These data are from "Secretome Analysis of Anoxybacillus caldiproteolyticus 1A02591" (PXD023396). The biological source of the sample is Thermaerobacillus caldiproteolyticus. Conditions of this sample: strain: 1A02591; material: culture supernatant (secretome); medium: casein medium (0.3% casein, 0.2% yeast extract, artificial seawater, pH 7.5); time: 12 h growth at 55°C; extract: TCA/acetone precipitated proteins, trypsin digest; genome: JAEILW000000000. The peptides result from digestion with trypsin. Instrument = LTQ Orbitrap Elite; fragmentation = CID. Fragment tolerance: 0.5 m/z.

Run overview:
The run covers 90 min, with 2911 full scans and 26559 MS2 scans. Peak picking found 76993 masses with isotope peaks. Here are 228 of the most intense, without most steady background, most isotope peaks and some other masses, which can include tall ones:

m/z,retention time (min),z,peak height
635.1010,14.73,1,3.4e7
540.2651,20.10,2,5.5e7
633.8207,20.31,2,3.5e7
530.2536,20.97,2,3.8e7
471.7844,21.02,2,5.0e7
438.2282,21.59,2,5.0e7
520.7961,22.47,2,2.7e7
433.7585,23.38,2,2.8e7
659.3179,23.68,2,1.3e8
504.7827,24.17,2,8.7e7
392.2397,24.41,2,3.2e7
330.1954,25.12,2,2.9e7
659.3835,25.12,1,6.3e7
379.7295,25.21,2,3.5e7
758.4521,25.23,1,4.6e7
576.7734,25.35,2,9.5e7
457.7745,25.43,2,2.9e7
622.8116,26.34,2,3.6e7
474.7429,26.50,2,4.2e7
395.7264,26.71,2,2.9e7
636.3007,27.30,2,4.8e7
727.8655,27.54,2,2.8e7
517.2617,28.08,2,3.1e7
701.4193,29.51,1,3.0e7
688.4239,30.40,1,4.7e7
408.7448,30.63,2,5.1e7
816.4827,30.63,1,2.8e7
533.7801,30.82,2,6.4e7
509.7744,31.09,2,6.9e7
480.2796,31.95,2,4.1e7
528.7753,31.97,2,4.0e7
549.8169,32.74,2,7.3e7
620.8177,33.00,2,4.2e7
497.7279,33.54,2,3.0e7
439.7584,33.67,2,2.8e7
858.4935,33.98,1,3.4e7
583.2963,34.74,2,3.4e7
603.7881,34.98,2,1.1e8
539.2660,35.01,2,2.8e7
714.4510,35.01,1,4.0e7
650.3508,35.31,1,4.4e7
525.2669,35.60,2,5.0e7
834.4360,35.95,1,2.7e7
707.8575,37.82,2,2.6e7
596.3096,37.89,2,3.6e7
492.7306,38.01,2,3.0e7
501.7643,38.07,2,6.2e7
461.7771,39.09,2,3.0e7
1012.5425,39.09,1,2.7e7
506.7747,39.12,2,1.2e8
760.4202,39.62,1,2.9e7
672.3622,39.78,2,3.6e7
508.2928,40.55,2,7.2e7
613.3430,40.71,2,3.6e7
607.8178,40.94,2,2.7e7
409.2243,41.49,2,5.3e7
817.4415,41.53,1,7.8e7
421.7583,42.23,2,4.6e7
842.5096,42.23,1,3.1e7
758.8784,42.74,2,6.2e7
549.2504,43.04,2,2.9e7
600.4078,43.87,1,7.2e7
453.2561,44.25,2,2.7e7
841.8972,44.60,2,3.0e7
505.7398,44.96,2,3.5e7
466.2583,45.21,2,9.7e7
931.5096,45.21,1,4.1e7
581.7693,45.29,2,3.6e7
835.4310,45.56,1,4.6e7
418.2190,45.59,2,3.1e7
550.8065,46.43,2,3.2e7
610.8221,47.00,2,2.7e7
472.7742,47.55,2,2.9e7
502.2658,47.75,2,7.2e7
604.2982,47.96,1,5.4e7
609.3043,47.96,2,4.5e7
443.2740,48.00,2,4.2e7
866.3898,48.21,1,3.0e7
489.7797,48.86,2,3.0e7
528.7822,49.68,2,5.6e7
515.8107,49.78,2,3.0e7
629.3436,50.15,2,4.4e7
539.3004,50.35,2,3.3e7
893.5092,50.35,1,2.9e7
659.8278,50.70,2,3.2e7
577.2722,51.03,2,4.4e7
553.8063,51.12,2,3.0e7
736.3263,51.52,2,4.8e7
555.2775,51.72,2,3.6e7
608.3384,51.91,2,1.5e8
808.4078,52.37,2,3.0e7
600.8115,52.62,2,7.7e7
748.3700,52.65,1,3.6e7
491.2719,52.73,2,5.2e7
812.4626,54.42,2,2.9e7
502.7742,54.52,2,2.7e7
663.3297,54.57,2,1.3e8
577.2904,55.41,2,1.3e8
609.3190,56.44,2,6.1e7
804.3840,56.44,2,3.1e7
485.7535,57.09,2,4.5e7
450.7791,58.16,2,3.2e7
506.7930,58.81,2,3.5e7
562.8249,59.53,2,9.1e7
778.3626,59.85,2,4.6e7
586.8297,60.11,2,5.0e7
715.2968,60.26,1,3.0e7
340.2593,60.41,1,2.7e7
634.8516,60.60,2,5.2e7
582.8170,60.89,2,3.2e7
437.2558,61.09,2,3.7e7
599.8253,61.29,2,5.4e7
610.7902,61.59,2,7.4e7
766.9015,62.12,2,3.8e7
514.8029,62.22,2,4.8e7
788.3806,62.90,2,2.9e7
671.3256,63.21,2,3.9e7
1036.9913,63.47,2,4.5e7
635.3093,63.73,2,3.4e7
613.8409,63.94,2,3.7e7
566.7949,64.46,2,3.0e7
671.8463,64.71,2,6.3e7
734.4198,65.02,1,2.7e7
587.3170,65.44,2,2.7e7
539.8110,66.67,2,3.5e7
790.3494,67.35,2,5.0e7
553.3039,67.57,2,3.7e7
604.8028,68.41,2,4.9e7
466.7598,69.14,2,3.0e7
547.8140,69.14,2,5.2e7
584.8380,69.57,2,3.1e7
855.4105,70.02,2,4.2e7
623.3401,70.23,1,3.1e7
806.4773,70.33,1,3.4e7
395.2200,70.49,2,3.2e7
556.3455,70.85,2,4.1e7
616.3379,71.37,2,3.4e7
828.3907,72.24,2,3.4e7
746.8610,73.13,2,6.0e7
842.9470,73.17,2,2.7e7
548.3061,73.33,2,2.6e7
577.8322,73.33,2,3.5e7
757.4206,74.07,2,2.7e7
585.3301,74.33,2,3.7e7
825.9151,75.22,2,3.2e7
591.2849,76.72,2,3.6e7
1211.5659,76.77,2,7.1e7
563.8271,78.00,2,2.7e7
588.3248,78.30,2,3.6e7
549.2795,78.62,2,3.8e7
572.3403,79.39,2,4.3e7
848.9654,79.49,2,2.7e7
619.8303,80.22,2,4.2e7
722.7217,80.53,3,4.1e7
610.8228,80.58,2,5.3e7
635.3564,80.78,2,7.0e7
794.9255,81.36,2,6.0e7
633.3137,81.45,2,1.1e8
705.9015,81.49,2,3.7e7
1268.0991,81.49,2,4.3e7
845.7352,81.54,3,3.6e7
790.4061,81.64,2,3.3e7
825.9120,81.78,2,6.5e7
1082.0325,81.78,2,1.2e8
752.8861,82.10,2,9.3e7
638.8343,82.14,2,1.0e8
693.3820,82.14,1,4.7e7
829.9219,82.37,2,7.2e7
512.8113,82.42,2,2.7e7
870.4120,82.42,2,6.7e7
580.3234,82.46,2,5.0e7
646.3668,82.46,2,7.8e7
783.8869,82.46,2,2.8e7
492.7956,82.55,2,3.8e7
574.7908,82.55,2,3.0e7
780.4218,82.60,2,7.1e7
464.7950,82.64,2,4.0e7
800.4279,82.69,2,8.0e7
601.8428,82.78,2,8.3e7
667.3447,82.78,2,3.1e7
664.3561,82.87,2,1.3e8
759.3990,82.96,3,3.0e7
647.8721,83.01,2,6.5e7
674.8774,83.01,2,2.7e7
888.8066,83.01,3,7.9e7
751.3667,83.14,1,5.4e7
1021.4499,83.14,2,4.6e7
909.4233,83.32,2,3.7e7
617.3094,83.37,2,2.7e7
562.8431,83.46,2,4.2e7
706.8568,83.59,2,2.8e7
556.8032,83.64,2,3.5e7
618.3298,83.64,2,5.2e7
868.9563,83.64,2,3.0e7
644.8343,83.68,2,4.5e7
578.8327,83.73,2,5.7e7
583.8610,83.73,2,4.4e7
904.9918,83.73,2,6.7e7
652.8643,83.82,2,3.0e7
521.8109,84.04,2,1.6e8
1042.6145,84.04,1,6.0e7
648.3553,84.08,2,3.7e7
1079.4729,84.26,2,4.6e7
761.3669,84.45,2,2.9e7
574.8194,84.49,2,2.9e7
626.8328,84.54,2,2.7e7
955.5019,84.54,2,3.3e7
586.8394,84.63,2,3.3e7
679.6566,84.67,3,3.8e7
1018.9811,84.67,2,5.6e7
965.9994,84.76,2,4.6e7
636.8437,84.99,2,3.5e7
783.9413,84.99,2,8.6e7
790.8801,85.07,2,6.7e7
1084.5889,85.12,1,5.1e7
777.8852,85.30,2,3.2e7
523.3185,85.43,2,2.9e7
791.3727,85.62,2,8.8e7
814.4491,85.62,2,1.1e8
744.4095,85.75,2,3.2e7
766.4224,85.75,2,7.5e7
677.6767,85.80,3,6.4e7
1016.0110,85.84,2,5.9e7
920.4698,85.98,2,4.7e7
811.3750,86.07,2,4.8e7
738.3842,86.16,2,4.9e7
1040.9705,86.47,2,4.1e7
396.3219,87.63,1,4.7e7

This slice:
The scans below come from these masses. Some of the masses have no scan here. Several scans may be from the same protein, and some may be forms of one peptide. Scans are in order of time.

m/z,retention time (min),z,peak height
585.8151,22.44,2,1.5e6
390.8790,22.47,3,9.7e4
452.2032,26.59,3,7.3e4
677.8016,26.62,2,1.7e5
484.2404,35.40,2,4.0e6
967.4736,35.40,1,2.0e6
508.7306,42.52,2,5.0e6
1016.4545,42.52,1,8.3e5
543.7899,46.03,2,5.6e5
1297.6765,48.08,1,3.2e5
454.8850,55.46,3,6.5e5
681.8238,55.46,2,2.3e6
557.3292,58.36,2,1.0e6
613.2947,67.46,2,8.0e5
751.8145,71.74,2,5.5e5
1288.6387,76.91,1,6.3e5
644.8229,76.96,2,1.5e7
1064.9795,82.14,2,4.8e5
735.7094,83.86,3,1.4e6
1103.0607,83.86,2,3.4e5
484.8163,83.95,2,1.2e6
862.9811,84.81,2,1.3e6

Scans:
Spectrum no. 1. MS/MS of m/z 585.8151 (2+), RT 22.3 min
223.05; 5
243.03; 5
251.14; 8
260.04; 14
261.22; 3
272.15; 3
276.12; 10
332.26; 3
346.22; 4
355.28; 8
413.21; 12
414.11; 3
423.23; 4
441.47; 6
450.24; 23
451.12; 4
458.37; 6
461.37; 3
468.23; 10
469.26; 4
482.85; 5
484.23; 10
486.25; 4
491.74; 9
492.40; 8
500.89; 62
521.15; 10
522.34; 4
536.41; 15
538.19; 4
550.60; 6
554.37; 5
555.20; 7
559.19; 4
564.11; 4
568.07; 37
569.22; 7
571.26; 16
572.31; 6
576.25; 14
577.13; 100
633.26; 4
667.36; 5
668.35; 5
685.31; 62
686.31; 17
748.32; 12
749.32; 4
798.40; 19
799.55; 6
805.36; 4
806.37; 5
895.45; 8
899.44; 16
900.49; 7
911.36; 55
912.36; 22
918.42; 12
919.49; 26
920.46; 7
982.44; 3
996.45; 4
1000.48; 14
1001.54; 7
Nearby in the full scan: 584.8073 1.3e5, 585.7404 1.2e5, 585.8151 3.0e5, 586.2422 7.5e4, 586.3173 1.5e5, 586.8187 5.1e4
Assignments: 276.12 = y2 +TR, 413.21 = y3 +H, 484.23 = y4 +A, 571.26 = y5 +S, 685.31 = y6 +N, 798.40 = y7 +L, 899.44 = y8 +T, 450.24 = y8 2+, 1000.48 = y9 +T, 500.89 = y9 2+, 272.15 = b3 +AVT, 486.25 = b5 +TL, 895.45 = b9, 996.45 = b10 +T, 667.36 = y6-H2O, 982.44 = y9-H2O, 491.74 = y9-H2O 2+, 355.28 = b4-H2O, 468.23 = b5-H2O, 577.13 = precursor-H2O 2+, 414.11 = y3 M+1, 469.26 = b5-H2O M+1, 686.31 = y6 M+1, 799.55 = y7 M+1, 900.49 = y8 M+1, 1001.54 = y9 M+1
Suggested sequence: AVTTLNSAHTR
Chance of being right: 99%
Protein: Probable nicotinate-nucleotide pyrophosphorylase [carboxylating] (HNR31_000390, A0A7W0BX49, Thermaerobacillus caldiproteolyticus)

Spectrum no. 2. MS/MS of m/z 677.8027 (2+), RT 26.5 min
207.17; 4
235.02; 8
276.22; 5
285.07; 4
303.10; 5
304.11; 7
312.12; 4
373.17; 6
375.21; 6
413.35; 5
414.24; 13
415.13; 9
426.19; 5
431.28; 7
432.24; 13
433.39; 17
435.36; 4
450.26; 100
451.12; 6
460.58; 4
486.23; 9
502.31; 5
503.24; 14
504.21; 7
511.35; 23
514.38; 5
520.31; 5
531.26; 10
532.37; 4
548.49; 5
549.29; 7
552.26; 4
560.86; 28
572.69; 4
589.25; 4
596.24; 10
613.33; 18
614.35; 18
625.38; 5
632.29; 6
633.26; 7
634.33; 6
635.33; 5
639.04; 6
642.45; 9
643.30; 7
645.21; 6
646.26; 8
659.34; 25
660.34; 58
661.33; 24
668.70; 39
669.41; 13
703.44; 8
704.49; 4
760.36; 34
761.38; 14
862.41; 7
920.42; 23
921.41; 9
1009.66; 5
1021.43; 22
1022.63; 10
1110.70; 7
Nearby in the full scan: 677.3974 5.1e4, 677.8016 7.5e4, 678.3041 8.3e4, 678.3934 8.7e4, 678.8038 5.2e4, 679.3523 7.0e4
Assignments: 312.12 = y2 +HR, 426.19 = y3 +N, 589.25 = y4 +Y, 646.26 = y5 +G, 703.44 = y6 +G, 760.36 = y7 +G, 920.42 = y8 +C(+57.02), 1021.43 = y9 +T, 511.35 = y9 2+, 560.86 = y10 2+ +V, 596.24 = y11 2+ +A, 235.02 = b2 +YA, 435.36 = b4 +VT, 207.17 = a2, 668.70 = precursor-H2O 2+, 704.49 = y6 M+1, 761.38 = y7 M+1, 921.41 = y8 M+1, 1022.63 = y9 M+1
Suggested sequence: YAVTC(+57.02)GGGYNHR
Chance of being right: 99%
Protein: Probable nicotinate-nucleotide pyrophosphorylase [carboxylating] (HNR31_000390, A0A7W0BX49, Thermaerobacillus caldiproteolyticus)

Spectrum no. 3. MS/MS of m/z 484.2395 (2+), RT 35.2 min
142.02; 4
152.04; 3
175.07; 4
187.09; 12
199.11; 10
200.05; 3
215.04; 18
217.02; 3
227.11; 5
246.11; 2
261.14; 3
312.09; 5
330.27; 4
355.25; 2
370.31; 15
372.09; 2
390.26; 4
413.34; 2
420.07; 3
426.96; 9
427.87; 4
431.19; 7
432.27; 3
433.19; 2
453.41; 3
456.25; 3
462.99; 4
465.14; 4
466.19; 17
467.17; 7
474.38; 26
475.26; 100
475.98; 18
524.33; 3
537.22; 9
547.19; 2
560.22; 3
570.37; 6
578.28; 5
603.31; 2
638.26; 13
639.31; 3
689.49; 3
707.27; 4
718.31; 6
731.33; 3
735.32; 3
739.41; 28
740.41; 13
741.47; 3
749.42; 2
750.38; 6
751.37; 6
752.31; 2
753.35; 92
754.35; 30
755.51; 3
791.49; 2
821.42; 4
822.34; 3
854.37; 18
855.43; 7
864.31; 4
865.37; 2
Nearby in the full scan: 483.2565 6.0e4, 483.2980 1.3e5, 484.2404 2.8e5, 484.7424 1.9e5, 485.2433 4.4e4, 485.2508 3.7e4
Assignments: 261.14 = y2 +NK, 390.26 = y3 +E, 537.22 = y4 +F, 638.26 = y5 +T, 753.35 = y6 +D, 854.37 = y7 +T, 215.04 = b2 +LT, 330.27 = b3 +D, 431.19 = b4 +T, 578.28 = b5 +F, 707.27 = b6 +E, 821.42 = b7 +N, 735.32 = y6-H2O, 312.09 = b3-H2O, 560.22 = b5-H2O, 187.09 = a2, 475.26 = precursor-H2O 2+, 475.98 = precursor-NH3 2+, 432.27 = b4 M+1, 639.31 = y5 M+1, 754.35 = y6 M+1, 855.43 = y7 M+1
Suggested sequence: LTDTFENK
Chance of being right: 99%
Protein: Thiol-disulfide isomerase/thioredoxin (HNR31_002183, A0A7W0BZA5, Thermaerobacillus caldiproteolyticus)

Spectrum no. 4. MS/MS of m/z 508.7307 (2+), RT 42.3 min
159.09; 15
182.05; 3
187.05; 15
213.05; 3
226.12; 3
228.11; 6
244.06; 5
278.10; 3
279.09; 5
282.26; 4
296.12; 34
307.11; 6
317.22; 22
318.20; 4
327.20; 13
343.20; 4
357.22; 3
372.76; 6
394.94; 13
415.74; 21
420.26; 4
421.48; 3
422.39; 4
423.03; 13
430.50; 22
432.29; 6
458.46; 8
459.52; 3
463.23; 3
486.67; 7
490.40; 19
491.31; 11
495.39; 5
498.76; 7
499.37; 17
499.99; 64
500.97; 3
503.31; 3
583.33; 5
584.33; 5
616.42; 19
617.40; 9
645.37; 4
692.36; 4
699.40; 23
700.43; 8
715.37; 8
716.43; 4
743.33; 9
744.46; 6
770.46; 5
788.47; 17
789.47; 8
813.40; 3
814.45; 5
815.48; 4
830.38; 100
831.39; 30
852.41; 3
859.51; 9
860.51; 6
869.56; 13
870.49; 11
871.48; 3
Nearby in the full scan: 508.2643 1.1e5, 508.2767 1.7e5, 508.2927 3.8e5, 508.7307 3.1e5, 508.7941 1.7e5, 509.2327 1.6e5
Assignments: 307.11 = y2 +C(+57.02)K, 420.26 = y3 +L, 583.33 = y4 +Y, 743.33 = y5 +C(+57.02), 830.38 = y6 +S, 415.74 = y6 2+, 187.05 = b2 +SV, 813.40 = y6-NH3, 692.36 = b6-H2O, 852.41 = b7-H2O, 159.09 = a2, 499.99 = precursor-H2O 2+, 744.46 = y5 M+1, 831.39 = y6 M+1
Suggested sequence: SVSC(+57.02)YLC(+57.02)K
Chance of being right: 99%
Protein: Thiol-disulfide isomerase/thioredoxin (HNR31_002183, A0A7W0BZA5, Thermaerobacillus caldiproteolyticus)

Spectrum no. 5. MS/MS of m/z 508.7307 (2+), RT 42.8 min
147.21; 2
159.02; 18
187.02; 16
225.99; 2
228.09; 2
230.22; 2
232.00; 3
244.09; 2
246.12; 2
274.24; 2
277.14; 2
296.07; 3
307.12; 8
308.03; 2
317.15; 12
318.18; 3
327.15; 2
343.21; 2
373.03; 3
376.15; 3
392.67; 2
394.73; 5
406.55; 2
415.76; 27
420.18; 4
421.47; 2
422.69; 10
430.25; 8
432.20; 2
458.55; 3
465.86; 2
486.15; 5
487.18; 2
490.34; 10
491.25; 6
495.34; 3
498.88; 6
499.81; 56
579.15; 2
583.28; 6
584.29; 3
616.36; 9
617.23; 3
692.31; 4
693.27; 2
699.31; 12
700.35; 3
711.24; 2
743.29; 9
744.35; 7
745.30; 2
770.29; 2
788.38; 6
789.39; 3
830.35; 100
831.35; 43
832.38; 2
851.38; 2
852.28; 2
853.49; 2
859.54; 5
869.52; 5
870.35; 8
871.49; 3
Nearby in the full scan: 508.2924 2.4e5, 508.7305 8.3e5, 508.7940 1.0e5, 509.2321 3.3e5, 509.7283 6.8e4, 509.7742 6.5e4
Same precursor as scan 4. The peaks in common include that scan's b2, y2, y3, y4, y5, y6 and y6 2+.
Assignments: 307.12 = y2 +C(+57.02)K, 420.18 = y3 +L, 583.28 = y4 +Y, 743.29 = y5 +C(+57.02), 830.35 = y6 +S, 415.76 = y6 2+, 187.02 = b2 +SV, 274.24 = b3 +S, 870.35 = b7, 579.15 = b5-H2O, 692.31 = b6-H2O, 159.02 = a2, 246.12 = a3, 499.81 = precursor-H2O 2+, 693.27 = b6-H2O M+1, 831.35 = y6 M+1, 871.49 = b7 M+1
Suggested sequence: SVSC(+57.02)YLC(+57.02)K
Chance of being right: 99%
Protein: Thiol-disulfide isomerase/thioredoxin (HNR31_002183, A0A7W0BZA5, Thermaerobacillus caldiproteolyticus)

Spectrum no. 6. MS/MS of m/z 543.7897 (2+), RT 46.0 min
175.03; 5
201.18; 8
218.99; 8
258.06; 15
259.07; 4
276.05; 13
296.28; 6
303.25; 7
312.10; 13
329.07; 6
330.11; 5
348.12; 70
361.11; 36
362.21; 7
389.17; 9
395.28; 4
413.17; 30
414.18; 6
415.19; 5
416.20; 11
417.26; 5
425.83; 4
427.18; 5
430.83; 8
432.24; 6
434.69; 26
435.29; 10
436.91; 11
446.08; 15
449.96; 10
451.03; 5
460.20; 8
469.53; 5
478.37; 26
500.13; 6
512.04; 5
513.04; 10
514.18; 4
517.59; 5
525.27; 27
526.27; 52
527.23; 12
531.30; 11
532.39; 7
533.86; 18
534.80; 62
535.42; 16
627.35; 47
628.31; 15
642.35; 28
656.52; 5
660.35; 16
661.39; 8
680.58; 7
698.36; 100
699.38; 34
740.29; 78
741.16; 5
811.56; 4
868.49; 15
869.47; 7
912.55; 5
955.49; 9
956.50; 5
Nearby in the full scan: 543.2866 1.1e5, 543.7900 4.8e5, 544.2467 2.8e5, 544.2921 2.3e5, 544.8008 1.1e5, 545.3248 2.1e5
Assignments: 175.03 = y1 +R, 312.10 = y2 +H, 413.17 = y3 +T, 526.27 = y4 +L, 627.35 = y5 +T, 698.36 = y6 +A, 811.56 = y7 +I, 868.49 = y8 +G, 434.69 = y8 2+, 955.49 = y9 +S, 478.37 = y9 2+, 218.99 = b2 +MS, 276.05 = b3 +G, 389.17 = b4 +I, 460.20 = b5 +A, 912.55 = b9, 395.28 = y3-H2O, 201.18 = b2-H2O, 258.06 = b3-H2O, 361.11 = a4, 432.24 = a5, 534.80 = precursor-H2O 2+, 414.18 = y3 M+1, 527.23 = y4 M+1, 628.31 = y5 M+1, 699.38 = y6 M+1, 869.47 = y8 M+1, 956.50 = y9 M+1
Suggested sequence: MSGIATLTHR
Chance of being right: 99%
Protein: Probable nicotinate-nucleotide pyrophosphorylase [carboxylating] (HNR31_000390, A0A7W0BX49, Thermaerobacillus caldiproteolyticus)

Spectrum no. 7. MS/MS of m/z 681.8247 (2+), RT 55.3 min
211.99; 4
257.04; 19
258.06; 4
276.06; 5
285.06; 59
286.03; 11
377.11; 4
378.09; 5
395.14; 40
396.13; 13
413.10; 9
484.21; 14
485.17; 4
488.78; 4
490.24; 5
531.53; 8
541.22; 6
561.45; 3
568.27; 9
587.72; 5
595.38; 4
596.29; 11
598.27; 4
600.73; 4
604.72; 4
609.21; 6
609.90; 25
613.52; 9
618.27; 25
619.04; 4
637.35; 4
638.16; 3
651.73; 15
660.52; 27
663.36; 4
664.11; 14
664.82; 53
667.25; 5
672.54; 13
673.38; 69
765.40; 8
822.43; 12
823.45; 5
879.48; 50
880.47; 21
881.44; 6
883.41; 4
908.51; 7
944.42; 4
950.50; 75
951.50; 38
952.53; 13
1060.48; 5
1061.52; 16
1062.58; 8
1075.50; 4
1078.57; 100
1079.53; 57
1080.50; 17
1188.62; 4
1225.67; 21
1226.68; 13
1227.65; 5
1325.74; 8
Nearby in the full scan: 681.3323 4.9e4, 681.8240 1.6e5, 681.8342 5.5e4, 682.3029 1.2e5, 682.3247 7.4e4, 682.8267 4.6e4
Assignments: 490.24 = y4, 765.40 = y7 +SGM, 822.43 = y8 +G, 879.48 = y9 +G, 950.50 = y10 +A, 1078.57 = y11 +Q, 1225.67 = y12 +F, 613.52 = y12 2+, 285.06 = b2 +HF, 413.10 = b3 +Q, 484.21 = b4 +A, 541.22 = b5 +G, 598.27 = b6 +G, 944.42 = b10, 1075.50 = b11 +M, 1188.62 = b12 +L, 1060.48 = y11-H2O, 1061.52 = y11-NH3, 395.14 = b3-H2O, 667.25 = b7-H2O, 257.04 = a2, 485.17 = b4 M+1, 823.45 = y8 M+1, 880.47 = y9 M+1, 951.50 = y10 M+1, 1062.58 = y11-NH3 M+1, 1079.53 = y11 M+1, 1226.68 = y12 M+1
Suggested sequence: HFQAGGSGMAMLR
Chance of being right: 99%
Protein: Thiol-disulfide isomerase/thioredoxin (HNR31_002183, A0A7W0BZA5, Thermaerobacillus caldiproteolyticus)

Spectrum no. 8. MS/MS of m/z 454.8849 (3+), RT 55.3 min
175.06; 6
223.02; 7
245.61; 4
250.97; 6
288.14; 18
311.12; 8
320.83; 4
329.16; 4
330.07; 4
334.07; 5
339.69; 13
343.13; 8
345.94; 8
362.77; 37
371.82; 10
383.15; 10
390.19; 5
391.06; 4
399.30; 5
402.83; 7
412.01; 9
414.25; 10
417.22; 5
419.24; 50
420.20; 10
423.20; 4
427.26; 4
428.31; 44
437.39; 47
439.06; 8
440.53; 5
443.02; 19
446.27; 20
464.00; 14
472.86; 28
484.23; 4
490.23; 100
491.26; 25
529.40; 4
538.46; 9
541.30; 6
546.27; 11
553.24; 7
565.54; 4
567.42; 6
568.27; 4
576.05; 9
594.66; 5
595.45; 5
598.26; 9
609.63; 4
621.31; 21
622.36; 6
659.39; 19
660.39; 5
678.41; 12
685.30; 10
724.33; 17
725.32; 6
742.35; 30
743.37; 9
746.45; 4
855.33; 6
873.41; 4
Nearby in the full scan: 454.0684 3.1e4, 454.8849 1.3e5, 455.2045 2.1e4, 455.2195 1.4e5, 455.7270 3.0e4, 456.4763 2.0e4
Same neutral mass as scan 7, at another charge and at about the same time. Shared peaks include scan 7's b4, b5, b6 and y4.
Assignments: 175.06 = y1 +R, 288.14 = y2 +L, 419.24 = y3 +M, 490.23 = y4 +A, 245.61 = y4 2+, 621.31 = y5 +M, 311.12 = y5 2+, 678.41 = y6 +G, 339.69 = y6 2+, 383.15 = y7 2+ +S, 412.01 = y8 2+ +G, 484.23 = b4, 541.30 = b5 +G, 598.26 = b6 +G, 685.30 = b7 +S, 343.13 = b7 2+, 742.35 = b8 +G, 371.82 = b8 2+, 873.41 = b9 +M, 437.39 = b9 2+, 472.86 = b10 2+ +A, 538.46 = b11 2+ +M, 724.33 = b8-H2O, 362.77 = b8-H2O 2+, 855.33 = b9-H2O, 428.31 = b9-H2O 2+, 420.20 = y3 M+1, 491.26 = y4 M+1, 622.36 = y5 M+1, 743.37 = b8 M+1
Suggested sequence: HFQAGGSGMAMLR
Chance of being right: 99%
Protein: Thiol-disulfide isomerase/thioredoxin (HNR31_002183, A0A7W0BZA5, Thermaerobacillus caldiproteolyticus)

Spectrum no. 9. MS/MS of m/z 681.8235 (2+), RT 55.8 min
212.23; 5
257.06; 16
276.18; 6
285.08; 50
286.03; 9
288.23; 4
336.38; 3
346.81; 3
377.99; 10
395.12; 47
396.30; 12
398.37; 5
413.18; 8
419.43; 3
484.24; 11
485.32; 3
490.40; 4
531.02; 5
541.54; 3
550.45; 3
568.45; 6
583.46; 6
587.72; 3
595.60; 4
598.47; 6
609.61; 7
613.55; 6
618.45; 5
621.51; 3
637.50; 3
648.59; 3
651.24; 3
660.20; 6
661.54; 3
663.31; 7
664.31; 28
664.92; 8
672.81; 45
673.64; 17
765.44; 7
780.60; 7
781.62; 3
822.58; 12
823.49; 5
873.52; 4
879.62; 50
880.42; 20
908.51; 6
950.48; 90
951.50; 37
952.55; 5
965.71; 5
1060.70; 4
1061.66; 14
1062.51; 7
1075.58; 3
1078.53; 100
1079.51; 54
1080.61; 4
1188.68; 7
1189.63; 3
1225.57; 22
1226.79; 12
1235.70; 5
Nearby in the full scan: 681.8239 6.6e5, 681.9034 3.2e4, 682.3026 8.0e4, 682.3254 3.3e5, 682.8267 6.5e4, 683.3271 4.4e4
The same neutral mass as scan 8, in a different charge state and at about the same time. The peaks in common include that scan's b4, b9, y2 and y4.
Assignments: 288.23 = y2 +LR, 490.40 = y4 +AM, 765.44 = y7 +SGM, 822.58 = y8 +G, 879.62 = y9 +G, 950.48 = y10 +A, 1078.53 = y11 +Q, 1225.57 = y12 +F, 285.08 = b2 +HF, 413.18 = b3 +Q, 484.24 = b4 +A, 873.52 = b9, 1075.58 = b11 +AM, 1188.68 = b12 +L, 395.12 = b3-H2O, 257.06 = a2, 672.81 = precursor-H2O 2+, 396.30 = b3-H2O M+1, 485.32 = b4 M+1, 823.49 = y8 M+1, 880.42 = y9 M+1, 951.50 = y10 M+1, 1079.51 = y11 M+1, 1189.63 = b12 M+1
Suggested sequence: HFQAGGSGMAMLR
Chance of being right: 99%
Protein: Thiol-disulfide isomerase/thioredoxin (HNR31_002183, A0A7W0BZA5, Thermaerobacillus caldiproteolyticus)

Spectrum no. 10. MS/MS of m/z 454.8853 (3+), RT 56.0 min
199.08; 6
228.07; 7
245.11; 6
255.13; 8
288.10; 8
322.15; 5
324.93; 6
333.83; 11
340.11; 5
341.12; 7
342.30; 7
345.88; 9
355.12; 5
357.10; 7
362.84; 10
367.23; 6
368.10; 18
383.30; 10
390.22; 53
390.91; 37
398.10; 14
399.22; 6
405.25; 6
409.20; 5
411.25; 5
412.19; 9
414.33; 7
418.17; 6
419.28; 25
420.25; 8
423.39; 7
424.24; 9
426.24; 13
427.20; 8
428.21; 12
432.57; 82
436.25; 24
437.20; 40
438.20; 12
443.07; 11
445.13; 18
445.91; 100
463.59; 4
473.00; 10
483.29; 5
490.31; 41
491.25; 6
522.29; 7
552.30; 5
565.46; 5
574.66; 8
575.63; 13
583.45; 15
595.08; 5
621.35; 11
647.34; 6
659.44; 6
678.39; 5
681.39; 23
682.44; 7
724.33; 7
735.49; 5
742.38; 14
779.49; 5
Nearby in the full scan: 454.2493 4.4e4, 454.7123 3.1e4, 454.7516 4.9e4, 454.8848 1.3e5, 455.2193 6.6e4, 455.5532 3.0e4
Same precursor as scan 8. Recurring here: scan 8's b10 2+, y2, y3, y4, y5, y6, y7 2+ and y8 2+.
Assignments: 288.10 = y2 +LR, 419.28 = y3 +M, 490.31 = y4 +A, 621.35 = y5 +M, 678.39 = y6 +G, 383.30 = y7 2+ +S, 412.19 = y8 2+ +G, 742.38 = b8, 437.20 = b9 2+ +M, 473.00 = b10 2+ +A, 362.84 = b8-H2O 2+, 428.21 = b9-H2O 2+, 420.25 = y3 M+1, 491.25 = y4 M+1
Suggested sequence: HFQAGGSGMAMLR
Chance of being right: 99%
Protein: Thiol-disulfide isomerase/thioredoxin (HNR31_002183, A0A7W0BZA5, Thermaerobacillus caldiproteolyticus)

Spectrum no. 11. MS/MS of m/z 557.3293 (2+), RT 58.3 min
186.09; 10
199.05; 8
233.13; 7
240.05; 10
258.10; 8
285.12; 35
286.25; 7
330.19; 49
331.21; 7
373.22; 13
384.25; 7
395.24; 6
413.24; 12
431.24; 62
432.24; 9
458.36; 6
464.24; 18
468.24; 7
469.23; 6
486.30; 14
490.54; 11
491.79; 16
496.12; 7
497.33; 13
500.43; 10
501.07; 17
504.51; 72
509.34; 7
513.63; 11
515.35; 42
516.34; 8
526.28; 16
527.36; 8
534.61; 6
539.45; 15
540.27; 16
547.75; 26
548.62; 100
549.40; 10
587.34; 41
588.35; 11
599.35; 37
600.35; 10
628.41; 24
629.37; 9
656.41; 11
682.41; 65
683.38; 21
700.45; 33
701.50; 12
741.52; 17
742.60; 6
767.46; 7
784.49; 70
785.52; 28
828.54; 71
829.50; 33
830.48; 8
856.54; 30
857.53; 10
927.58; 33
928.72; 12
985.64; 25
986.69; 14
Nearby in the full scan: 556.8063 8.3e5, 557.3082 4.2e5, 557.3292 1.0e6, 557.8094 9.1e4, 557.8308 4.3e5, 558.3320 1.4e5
Assignments: 233.13 = y2 +TL, 330.19 = y3 +P, 458.36 = y4 +K, 515.35 = y5 +G, 628.41 = y6 +L, 741.52 = y7 +L, 856.54 = y8 +D, 985.64 = y9 +E, 258.10 = b2 +KE, 373.22 = b3 +D, 486.30 = b4 +L, 599.35 = b5 +L, 656.41 = b6 +G, 784.49 = b7 +K, 491.79 = b9 2+ +PT, 497.33 = y5-H2O, 468.24 = b4-H2O, 767.46 = b7-NH3, 548.62 = precursor-H2O 2+, 516.34 = y5 M+1, 600.35 = b5 M+1, 629.37 = y6 M+1, 742.60 = y7 M+1, 785.52 = b7 M+1, 857.53 = y8 M+1, 986.69 = y9 M+1
Suggested sequence: KEDLLGKPTL
Chance of being right: 99%
Protein: Thiol-disulfide isomerase/thioredoxin (HNR31_002183, A0A7W0BZA5, Thermaerobacillus caldiproteolyticus)

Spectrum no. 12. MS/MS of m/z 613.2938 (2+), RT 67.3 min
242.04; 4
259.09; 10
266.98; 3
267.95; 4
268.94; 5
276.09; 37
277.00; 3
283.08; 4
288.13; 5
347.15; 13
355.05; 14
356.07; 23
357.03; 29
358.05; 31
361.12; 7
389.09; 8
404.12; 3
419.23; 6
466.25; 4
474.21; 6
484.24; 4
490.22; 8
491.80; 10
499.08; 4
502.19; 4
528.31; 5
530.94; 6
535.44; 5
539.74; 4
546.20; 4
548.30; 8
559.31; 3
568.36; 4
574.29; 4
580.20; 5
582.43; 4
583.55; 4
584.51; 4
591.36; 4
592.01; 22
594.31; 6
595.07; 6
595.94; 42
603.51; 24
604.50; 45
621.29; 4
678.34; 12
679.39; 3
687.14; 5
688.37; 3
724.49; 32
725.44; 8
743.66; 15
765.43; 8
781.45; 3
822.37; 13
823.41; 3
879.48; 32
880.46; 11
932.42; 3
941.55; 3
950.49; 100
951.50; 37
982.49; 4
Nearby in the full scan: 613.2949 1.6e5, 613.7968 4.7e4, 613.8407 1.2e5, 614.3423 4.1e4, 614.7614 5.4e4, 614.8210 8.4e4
Relative to scan 9, the neutral mass is about 137.06 Da lighter. The peaks in common include that scan's y2, y4, y7, y8, y9 and y10. Shifted by that mass: that scan's b3 to 276.09 (b2 here), b4 to 347.15 (b3 here).
Assignments: 288.13 = y2 +LR, 419.23 = y3 +M, 490.22 = y4 +A, 621.29 = y5 +M, 678.34 = y6 +G, 765.43 = y7 +S, 822.37 = y8 +G, 879.48 = y9 +G, 950.49 = y10 +A, 539.74 = y11 2+ +Q, 276.09 = b2 +FQ, 347.15 = b3 +A, 404.12 = b4 +G, 548.30 = b6 +GS, 932.42 = y10-H2O, 259.09 = b2-NH3, 604.50 = precursor-H2O 2+, 679.39 = y6 M+1, 823.41 = y8 M+1, 880.46 = y9 M+1, 951.50 = y10 M+1
Suggested sequence: FQAGGSGMAMLR
Chance of being right: 99%
Protein: Thiol-disulfide isomerase/thioredoxin (HNR31_002183, A0A7W0BZA5, Thermaerobacillus caldiproteolyticus)

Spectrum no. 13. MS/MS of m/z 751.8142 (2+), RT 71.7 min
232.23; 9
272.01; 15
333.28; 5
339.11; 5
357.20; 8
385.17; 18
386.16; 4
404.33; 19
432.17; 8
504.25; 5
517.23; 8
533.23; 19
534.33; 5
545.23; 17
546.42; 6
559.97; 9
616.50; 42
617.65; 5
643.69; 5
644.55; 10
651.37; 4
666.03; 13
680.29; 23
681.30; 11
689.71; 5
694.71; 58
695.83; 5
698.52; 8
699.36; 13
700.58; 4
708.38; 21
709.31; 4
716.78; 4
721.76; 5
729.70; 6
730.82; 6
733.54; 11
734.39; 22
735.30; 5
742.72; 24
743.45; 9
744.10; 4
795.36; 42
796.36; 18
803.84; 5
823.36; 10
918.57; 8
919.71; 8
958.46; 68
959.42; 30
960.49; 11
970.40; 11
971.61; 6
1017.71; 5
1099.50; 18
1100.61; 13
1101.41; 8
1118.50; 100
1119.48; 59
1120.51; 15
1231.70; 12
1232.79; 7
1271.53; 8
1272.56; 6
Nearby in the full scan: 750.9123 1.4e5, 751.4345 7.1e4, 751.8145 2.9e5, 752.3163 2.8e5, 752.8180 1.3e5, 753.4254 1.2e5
Assignments: 232.23 = y2 +GR, 404.33 = y4 +GD, 533.23 = y5 +E, 680.29 = y6 +F, 795.36 = y7 +D, 958.46 = y8 +Y, 1118.50 = y9 +C(+57.02), 559.97 = y9 2+, 1231.70 = y10 +I, 616.50 = y10 2+, 666.03 = y11 2+ +V, 385.17 = b4, 545.23 = b5 +C(+57.02), 708.38 = b6 +Y, 823.36 = b7 +D, 970.40 = b8 +F, 1099.50 = b9 +E, 1271.53 = b11 +GD, 357.20 = a4, 517.23 = a5, 742.72 = precursor-H2O 2+, 534.33 = y5 M+1, 546.42 = b5 M+1, 681.30 = y6 M+1, 709.31 = b6 M+1, 796.36 = y7 M+1, 959.42 = y8 M+1, 1100.61 = b9 M+1, 1119.48 = y9 M+1, 1232.79 = y10 M+1, 1272.56 = b11 M+1
Suggested sequence: GDVIC(+57.02)YDFEGDGR
Chance of being right: 99%
Protein: Putative amidase domain-containing protein (HNR31_001428, A0A7V9Z5X6, Thermaerobacillus caldiproteolyticus)

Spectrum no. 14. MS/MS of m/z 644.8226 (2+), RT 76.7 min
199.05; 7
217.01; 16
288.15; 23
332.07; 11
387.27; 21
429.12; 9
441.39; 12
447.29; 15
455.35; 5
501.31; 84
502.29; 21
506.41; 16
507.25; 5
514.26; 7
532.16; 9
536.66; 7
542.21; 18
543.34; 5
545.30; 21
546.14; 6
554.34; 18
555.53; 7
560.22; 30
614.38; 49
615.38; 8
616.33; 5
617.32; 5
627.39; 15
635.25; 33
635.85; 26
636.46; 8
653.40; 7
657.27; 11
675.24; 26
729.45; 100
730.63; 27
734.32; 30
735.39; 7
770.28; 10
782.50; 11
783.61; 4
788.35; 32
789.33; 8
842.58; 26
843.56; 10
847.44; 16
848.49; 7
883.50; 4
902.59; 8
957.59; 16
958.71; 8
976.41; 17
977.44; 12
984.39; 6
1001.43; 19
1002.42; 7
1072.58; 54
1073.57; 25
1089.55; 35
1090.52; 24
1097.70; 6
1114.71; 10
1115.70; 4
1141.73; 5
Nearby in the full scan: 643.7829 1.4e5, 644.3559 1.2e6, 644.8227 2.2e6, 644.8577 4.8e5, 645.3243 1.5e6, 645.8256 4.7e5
Assignments: 288.15 = y2 +IR, 387.27 = y3 +V, 501.31 = y4 +N, 614.38 = y5 +I, 729.45 = y6 +D, 842.58 = y7 +L, 957.59 = y8 +D, 1072.58 = y9 +D, 217.01 = b2 +SE, 332.07 = b3 +D, 447.29 = b4 +D, 560.22 = b5 +L, 675.24 = b6 +D, 788.35 = b7 +I, 1001.43 = b9 +NV, 199.05 = b2-H2O, 429.12 = b4-H2O, 542.21 = b5-H2O, 657.27 = b6-H2O, 770.28 = b7-H2O, 984.39 = b9-NH3, 635.85 = precursor-H2O 2+, 502.29 = y4 M+1, 543.34 = b5-H2O M+1, 615.38 = y5 M+1, 730.63 = y6 M+1, 789.33 = b7 M+1, 843.56 = y7 M+1, 958.71 = y8 M+1, 1002.42 = b9 M+1, 1073.57 = y9 M+1
Suggested sequence: SEDDLDINVIR
Chance of being right: 99%
Protein: Thiol-disulfide isomerase/thioredoxin (HNR31_002183, A0A7W0BZA5, Thermaerobacillus caldiproteolyticus)

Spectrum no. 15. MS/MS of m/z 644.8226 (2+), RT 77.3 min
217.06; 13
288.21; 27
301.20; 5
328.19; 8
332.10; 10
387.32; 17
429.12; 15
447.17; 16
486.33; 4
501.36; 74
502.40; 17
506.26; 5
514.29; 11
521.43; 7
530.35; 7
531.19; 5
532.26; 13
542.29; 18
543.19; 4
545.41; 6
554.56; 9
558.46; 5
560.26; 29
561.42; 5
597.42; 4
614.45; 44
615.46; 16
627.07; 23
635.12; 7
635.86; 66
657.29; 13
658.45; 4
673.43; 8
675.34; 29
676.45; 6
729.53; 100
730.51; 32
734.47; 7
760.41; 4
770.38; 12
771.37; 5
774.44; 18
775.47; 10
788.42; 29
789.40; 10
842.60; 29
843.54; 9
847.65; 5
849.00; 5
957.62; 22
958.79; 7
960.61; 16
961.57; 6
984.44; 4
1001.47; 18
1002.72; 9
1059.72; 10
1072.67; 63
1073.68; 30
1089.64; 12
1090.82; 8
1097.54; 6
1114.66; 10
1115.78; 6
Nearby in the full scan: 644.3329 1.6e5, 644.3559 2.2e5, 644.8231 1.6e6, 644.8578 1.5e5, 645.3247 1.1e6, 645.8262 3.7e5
Same precursor as scan 14. Shared peaks include that scan's y2, y3, y4, y5, y6, y7, y8 and y9.
Assignments: 288.21 = y2 +IR, 387.32 = y3 +V, 501.36 = y4 +N, 614.45 = y5 +I, 729.53 = y6 +D, 842.60 = y7 +L, 957.62 = y8 +D, 1072.67 = y9 +D, 217.06 = b2 +SE, 332.10 = b3 +D, 447.17 = b4 +D, 560.26 = b5 +L, 675.34 = b6 +D, 788.42 = b7 +I, 1001.47 = b9 +NV, 1114.66 = b10 +I, 597.42 = y5-NH3, 429.12 = b4-H2O, 542.29 = b5-H2O, 657.29 = b6-H2O, 770.38 = b7-H2O, 984.44 = b9-NH3, 1097.54 = b10-NH3, 532.26 = a5, 760.41 = a7, 635.86 = precursor-H2O 2+, 502.40 = y4 M+1, 543.19 = b5-H2O M+1, 561.42 = b5 M+1, 615.46 = y5 M+1, 658.45 = b6-H2O M+1, 676.45 = b6 M+1, 730.51 = y6 M+1, 789.40 = b7 M+1, 843.54 = y7 M+1, 958.79 = y8 M+1, 1073.68 = y9 M+1, 1115.78 = b10 M+1
Suggested sequence: SEDDLDINVIR
Chance of being right: 99%
Protein: Thiol-disulfide isomerase/thioredoxin (HNR31_002183, A0A7W0BZA5, Thermaerobacillus caldiproteolyticus)

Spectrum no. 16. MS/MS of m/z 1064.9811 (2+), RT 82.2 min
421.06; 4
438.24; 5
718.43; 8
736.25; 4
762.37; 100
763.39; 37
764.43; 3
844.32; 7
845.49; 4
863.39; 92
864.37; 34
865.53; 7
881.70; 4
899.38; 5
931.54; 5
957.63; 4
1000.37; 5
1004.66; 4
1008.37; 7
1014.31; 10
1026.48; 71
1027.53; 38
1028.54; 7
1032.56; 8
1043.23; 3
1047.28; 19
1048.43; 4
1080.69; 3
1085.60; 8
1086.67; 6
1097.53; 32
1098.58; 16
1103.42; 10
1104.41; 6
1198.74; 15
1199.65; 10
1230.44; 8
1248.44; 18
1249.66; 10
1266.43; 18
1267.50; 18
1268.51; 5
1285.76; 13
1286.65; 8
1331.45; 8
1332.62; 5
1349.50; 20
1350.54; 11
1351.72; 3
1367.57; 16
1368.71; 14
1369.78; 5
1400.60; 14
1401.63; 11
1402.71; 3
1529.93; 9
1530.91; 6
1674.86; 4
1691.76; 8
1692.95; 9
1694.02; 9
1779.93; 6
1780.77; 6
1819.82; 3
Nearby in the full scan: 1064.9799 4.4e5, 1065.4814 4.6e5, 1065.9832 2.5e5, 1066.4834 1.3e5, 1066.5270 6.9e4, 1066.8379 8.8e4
Assignments: 438.24 = y3 +QYK, 762.37 = y6 +PNI, 863.39 = y7 +T, 1026.48 = y8 +Y, 1097.53 = y9 +A, 1198.74 = y10 +T, 1285.76 = y11 +S, 1400.60 = y12 +D, 1779.93 = y15 +SYE, 844.32 = b6, 1032.56 = b8 +ST, 1103.42 = b9 +A, 1266.43 = b10 +Y, 1367.57 = b11 +T, 1691.76 = b14 +PNI, 1819.82 = b15 +Q, 1014.31 = b8-H2O, 1248.44 = b10-H2O, 1349.50 = b11-H2O, 763.39 = y6 M+1, 864.37 = y7 M+1, 1027.53 = y8 M+1, 1098.58 = y9 M+1, 1104.41 = b9 M+1, 1199.65 = y10 M+1, 1267.50 = b10 M+1, 1286.65 = y11 M+1, 1350.54 = b11-H2O M+1, 1368.71 = b11 M+1, 1401.63 = y12 M+1, 1780.77 = y15 M+1
Suggested sequence: YWSYEDSTAYTPNIQYK
Chance of being right: 99%
Protein: Putative amidase domain-containing protein (HNR31_001428, A0A7V9Z5X6, Thermaerobacillus caldiproteolyticus)

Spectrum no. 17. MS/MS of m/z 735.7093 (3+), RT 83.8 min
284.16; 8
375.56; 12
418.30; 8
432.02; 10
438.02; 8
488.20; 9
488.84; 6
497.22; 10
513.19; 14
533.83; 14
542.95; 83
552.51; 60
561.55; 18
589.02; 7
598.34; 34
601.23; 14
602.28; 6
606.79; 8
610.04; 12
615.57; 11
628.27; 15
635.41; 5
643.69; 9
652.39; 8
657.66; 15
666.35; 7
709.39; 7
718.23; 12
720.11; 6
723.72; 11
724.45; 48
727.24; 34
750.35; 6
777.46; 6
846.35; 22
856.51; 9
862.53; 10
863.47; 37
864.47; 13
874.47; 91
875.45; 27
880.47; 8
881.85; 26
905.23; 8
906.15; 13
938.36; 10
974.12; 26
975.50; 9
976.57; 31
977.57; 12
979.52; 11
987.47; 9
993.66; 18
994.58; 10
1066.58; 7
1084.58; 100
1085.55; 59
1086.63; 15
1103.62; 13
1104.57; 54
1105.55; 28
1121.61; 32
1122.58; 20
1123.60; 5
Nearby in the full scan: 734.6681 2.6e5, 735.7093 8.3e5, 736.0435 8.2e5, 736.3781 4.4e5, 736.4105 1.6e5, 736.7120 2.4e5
Assignments: 284.16 = y2 +HK, 513.19 = y4 +ND, 628.27 = y5 +D, 727.24 = y6 +V, 874.47 = y7 +F, 987.47 = y8 +I, 1084.58 = y9 +P, 542.95 = y9 2+, 606.79 = y10 2+ +Q, 720.11 = y12 2+ +II, 777.46 = y13 2+ +D, 938.36 = y16 2+ +LAH, 652.39 = b6, 880.47 = b8 +DI, 993.66 = b9 +I, 1121.61 = b10 +Q, 561.55 = b10 2+, 610.04 = b11 2+ +P, 666.35 = b12 2+ +I, 709.39 = y6-H2O, 1066.58 = y9-H2O, 533.83 = y9-H2O 2+, 635.41 = b6-NH3, 750.35 = b7-NH3, 862.53 = b8-H2O, 863.47 = b8-NH3, 975.50 = b9-H2O, 1103.62 = b10-H2O, 552.51 = b10-H2O 2+, 497.22 = b9 2+ or b5-H2O, 864.47 = b8-NH3 M+1, 875.45 = y7 M+1, 994.58 = b9 M+1, 1085.55 = y9 M+1, 1122.58 = b10 M+1
Suggested sequence: QMALAHDIIQPIFVDNDHK
Chance of being right: 99%
Protein: Thiol-disulfide isomerase/thioredoxin (HNR31_002183, A0A7W0BZA5, Thermaerobacillus caldiproteolyticus)

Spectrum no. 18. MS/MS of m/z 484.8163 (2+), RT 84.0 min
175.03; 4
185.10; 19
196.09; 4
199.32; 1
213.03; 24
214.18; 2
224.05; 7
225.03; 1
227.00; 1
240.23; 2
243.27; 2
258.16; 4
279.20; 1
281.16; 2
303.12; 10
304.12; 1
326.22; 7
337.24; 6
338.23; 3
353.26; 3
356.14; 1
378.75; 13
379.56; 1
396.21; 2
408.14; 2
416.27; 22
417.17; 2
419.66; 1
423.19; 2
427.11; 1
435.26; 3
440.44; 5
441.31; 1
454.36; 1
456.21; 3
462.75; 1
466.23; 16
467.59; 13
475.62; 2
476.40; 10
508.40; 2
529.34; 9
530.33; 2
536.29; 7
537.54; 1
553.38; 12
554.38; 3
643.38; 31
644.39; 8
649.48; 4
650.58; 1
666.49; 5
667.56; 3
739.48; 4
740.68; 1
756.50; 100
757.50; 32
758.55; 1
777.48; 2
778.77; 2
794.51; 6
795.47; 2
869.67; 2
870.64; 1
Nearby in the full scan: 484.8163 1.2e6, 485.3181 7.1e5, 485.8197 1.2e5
Assignments: 175.03 = y1 +R, 303.12 = y2 +Q, 416.27 = y3 +L, 529.34 = y4 +L, 643.38 = y5 +N, 756.50 = y6 +L, 378.75 = y6 2+, 869.67 = y7 +I, 435.26 = y7 2+, 213.03 = b2 +VI, 326.22 = b3 +L, 553.38 = b5 +NL, 666.49 = b6 +L, 794.51 = b7 +Q, 739.48 = y6-NH3, 196.09 = b2-NH3, 423.19 = b4-NH3, 536.29 = b5-NH3, 649.48 = b6-NH3, 777.48 = b7-NH3, 185.10 = a2, 417.17 = y3 M+1, 530.33 = y4 M+1, 554.38 = b5 M+1, 644.39 = y5 M+1, 650.58 = b6-NH3 M+1, 667.56 = b6 M+1, 740.68 = y6-NH3 M+1, 757.50 = y6 M+1, 795.47 = b7 M+1, 870.64 = y7 M+1
Suggested sequence: VILNLLQR
Chance of being right: 99%
Protein: Probable nicotinate-nucleotide pyrophosphorylase [carboxylating] (HNR31_000390, A0A7W0BX49, Thermaerobacillus caldiproteolyticus)

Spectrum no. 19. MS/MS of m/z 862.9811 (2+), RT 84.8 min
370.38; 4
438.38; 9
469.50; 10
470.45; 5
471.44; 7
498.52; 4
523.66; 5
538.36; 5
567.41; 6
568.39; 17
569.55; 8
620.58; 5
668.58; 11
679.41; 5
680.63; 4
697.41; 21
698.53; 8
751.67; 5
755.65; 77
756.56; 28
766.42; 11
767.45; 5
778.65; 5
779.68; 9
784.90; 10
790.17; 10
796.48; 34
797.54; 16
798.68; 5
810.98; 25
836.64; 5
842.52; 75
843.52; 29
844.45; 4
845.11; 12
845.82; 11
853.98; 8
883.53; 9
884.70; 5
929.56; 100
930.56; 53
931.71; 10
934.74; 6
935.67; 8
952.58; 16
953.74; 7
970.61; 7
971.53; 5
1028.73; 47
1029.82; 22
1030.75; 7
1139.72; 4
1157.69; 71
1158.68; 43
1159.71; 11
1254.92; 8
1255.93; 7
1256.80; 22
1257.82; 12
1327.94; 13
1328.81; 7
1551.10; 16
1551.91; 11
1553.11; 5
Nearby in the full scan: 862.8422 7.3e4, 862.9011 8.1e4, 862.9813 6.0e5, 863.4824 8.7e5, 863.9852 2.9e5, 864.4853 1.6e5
Assignments: 755.65 = y6, 842.52 = y7 +S, 929.56 = y8 +S, 1028.73 = y9 +V, 1157.69 = y10 +E, 1256.80 = y11 +V, 1327.94 = y12 +A, 784.90 = y14 2+ +LQ, 469.50 = b5, 568.39 = b6 +V, 697.41 = b7 +E, 796.48 = b8 +V, 883.53 = b9 +S, 970.61 = b10 +S, 1139.72 = y10-H2O, 679.41 = b7-H2O, 778.65 = b8-H2O, 952.58 = b10-H2O, 370.38 = a4, 853.98 = precursor-H2O 2+, 569.55 = b6 M+1, 698.53 = b7 M+1, 756.56 = y6 M+1, 797.54 = b8 M+1, 843.52 = y7 M+1, 884.70 = b9 M+1, 930.56 = y8 M+1, 953.74 = b10-H2O M+1, 971.53 = b10 M+1, 1029.82 = y9 M+1, 1158.68 = y10 M+1, 1257.82 = y11 M+1, 1328.81 = y12 M+1
Suggested sequence: VGLQAVEVSSPEQLIR
Chance of being right: 99%
Protein: Putative amidase domain-containing protein (HNR31_001428, A0A7V9Z5X6, Thermaerobacillus caldiproteolyticus)

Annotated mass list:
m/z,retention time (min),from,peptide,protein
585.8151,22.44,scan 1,AVTTLNSAHTR,Probable nicotinate-nucleotide pyrophosphorylase [carboxylating] (A0A7W0BX49)
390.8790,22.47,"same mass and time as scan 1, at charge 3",AVTTLNSAHTR,Probable nicotinate-nucleotide pyrophosphorylase [carboxylating] (A0A7W0BX49)
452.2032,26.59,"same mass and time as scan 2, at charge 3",YAVTC(+57.02)GGGYNHR,Probable nicotinate-nucleotide pyrophosphorylase [carboxylating] (A0A7W0BX49)
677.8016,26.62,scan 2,YAVTC(+57.02)GGGYNHR,Probable nicotinate-nucleotide pyrophosphorylase [carboxylating] (A0A7W0BX49)
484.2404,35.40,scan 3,LTDTFENK,Thiol-disulfide isomerase/thioredoxin (A0A7W0BZA5)
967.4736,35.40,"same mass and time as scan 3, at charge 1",LTDTFENK,Thiol-disulfide isomerase/thioredoxin (A0A7W0BZA5)
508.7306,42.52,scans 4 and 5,SVSC(+57.02)YLC(+57.02)K,Thiol-disulfide isomerase/thioredoxin (A0A7W0BZA5)
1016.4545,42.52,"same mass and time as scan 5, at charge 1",SVSC(+57.02)YLC(+57.02)K,Thiol-disulfide isomerase/thioredoxin (A0A7W0BZA5)
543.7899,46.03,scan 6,MSGIATLTHR,Probable nicotinate-nucleotide pyrophosphorylase [carboxylating] (A0A7W0BX49)
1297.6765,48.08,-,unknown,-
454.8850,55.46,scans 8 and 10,HFQAGGSGMAMLR,Thiol-disulfide isomerase/thioredoxin (A0A7W0BZA5)
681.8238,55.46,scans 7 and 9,HFQAGGSGMAMLR,Thiol-disulfide isomerase/thioredoxin (A0A7W0BZA5)
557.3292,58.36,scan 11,KEDLLGKPTL,Thiol-disulfide isomerase/thioredoxin (A0A7W0BZA5)
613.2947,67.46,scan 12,FQAGGSGMAMLR,Thiol-disulfide isomerase/thioredoxin (A0A7W0BZA5)
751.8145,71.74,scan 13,GDVIC(+57.02)YDFEGDGR,Putative amidase domain-containing protein (A0A7V9Z5X6)
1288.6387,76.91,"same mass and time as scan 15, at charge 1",SEDDLDINVIR,Thiol-disulfide isomerase/thioredoxin (A0A7W0BZA5)
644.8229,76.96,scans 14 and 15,SEDDLDINVIR,Thiol-disulfide isomerase/thioredoxin (A0A7W0BZA5)
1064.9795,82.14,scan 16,YWSYEDSTAYTPNIQYK,Putative amidase domain-containing protein (A0A7V9Z5X6)
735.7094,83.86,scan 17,QMALAHDIIQPIFVDNDHK,Thiol-disulfide isomerase/thioredoxin (A0A7W0BZA5)
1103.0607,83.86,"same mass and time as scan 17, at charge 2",QMALAHDIIQPIFVDNDHK,Thiol-disulfide isomerase/thioredoxin (A0A7W0BZA5)
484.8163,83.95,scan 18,VILNLLQR,Probable nicotinate-nucleotide pyrophosphorylase [carboxylating] (A0A7W0BX49)
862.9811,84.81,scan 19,VGLQAVEVSSPEQLIR,Putative amidase domain-containing protein (A0A7V9Z5X6)

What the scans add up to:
- Scans 1, 2, 6 and 18: 4 peptides of Probable nicotinate-nucleotide pyrophosphorylase [carboxylating] (HNR31_000390, A0A7W0BX49, Thermaerobacillus caldiproteolyticus). These scans cover residues 98-126 and 143-154 of its 279 residues.
- Scans 3, 4, 5, 7, 8, 9, 10, 11, 12, 14, 15 and 17: 7 peptides of Thiol-disulfide isomerase/thioredoxin (HNR31_002183, A0A7W0BZA5, Thermaerobacillus caldiproteolyticus). These scans cover residues 24-33, 38-45, 72-109 and 125-137 of its 147 residues.
- Scans 13, 16 and 19: 3 peptides of Putative amidase domain-containing protein (HNR31_001428, A0A7V9Z5X6, Thermaerobacillus caldiproteolyticus). These scans cover residues 212-240 and 269-285 of its 292 residues.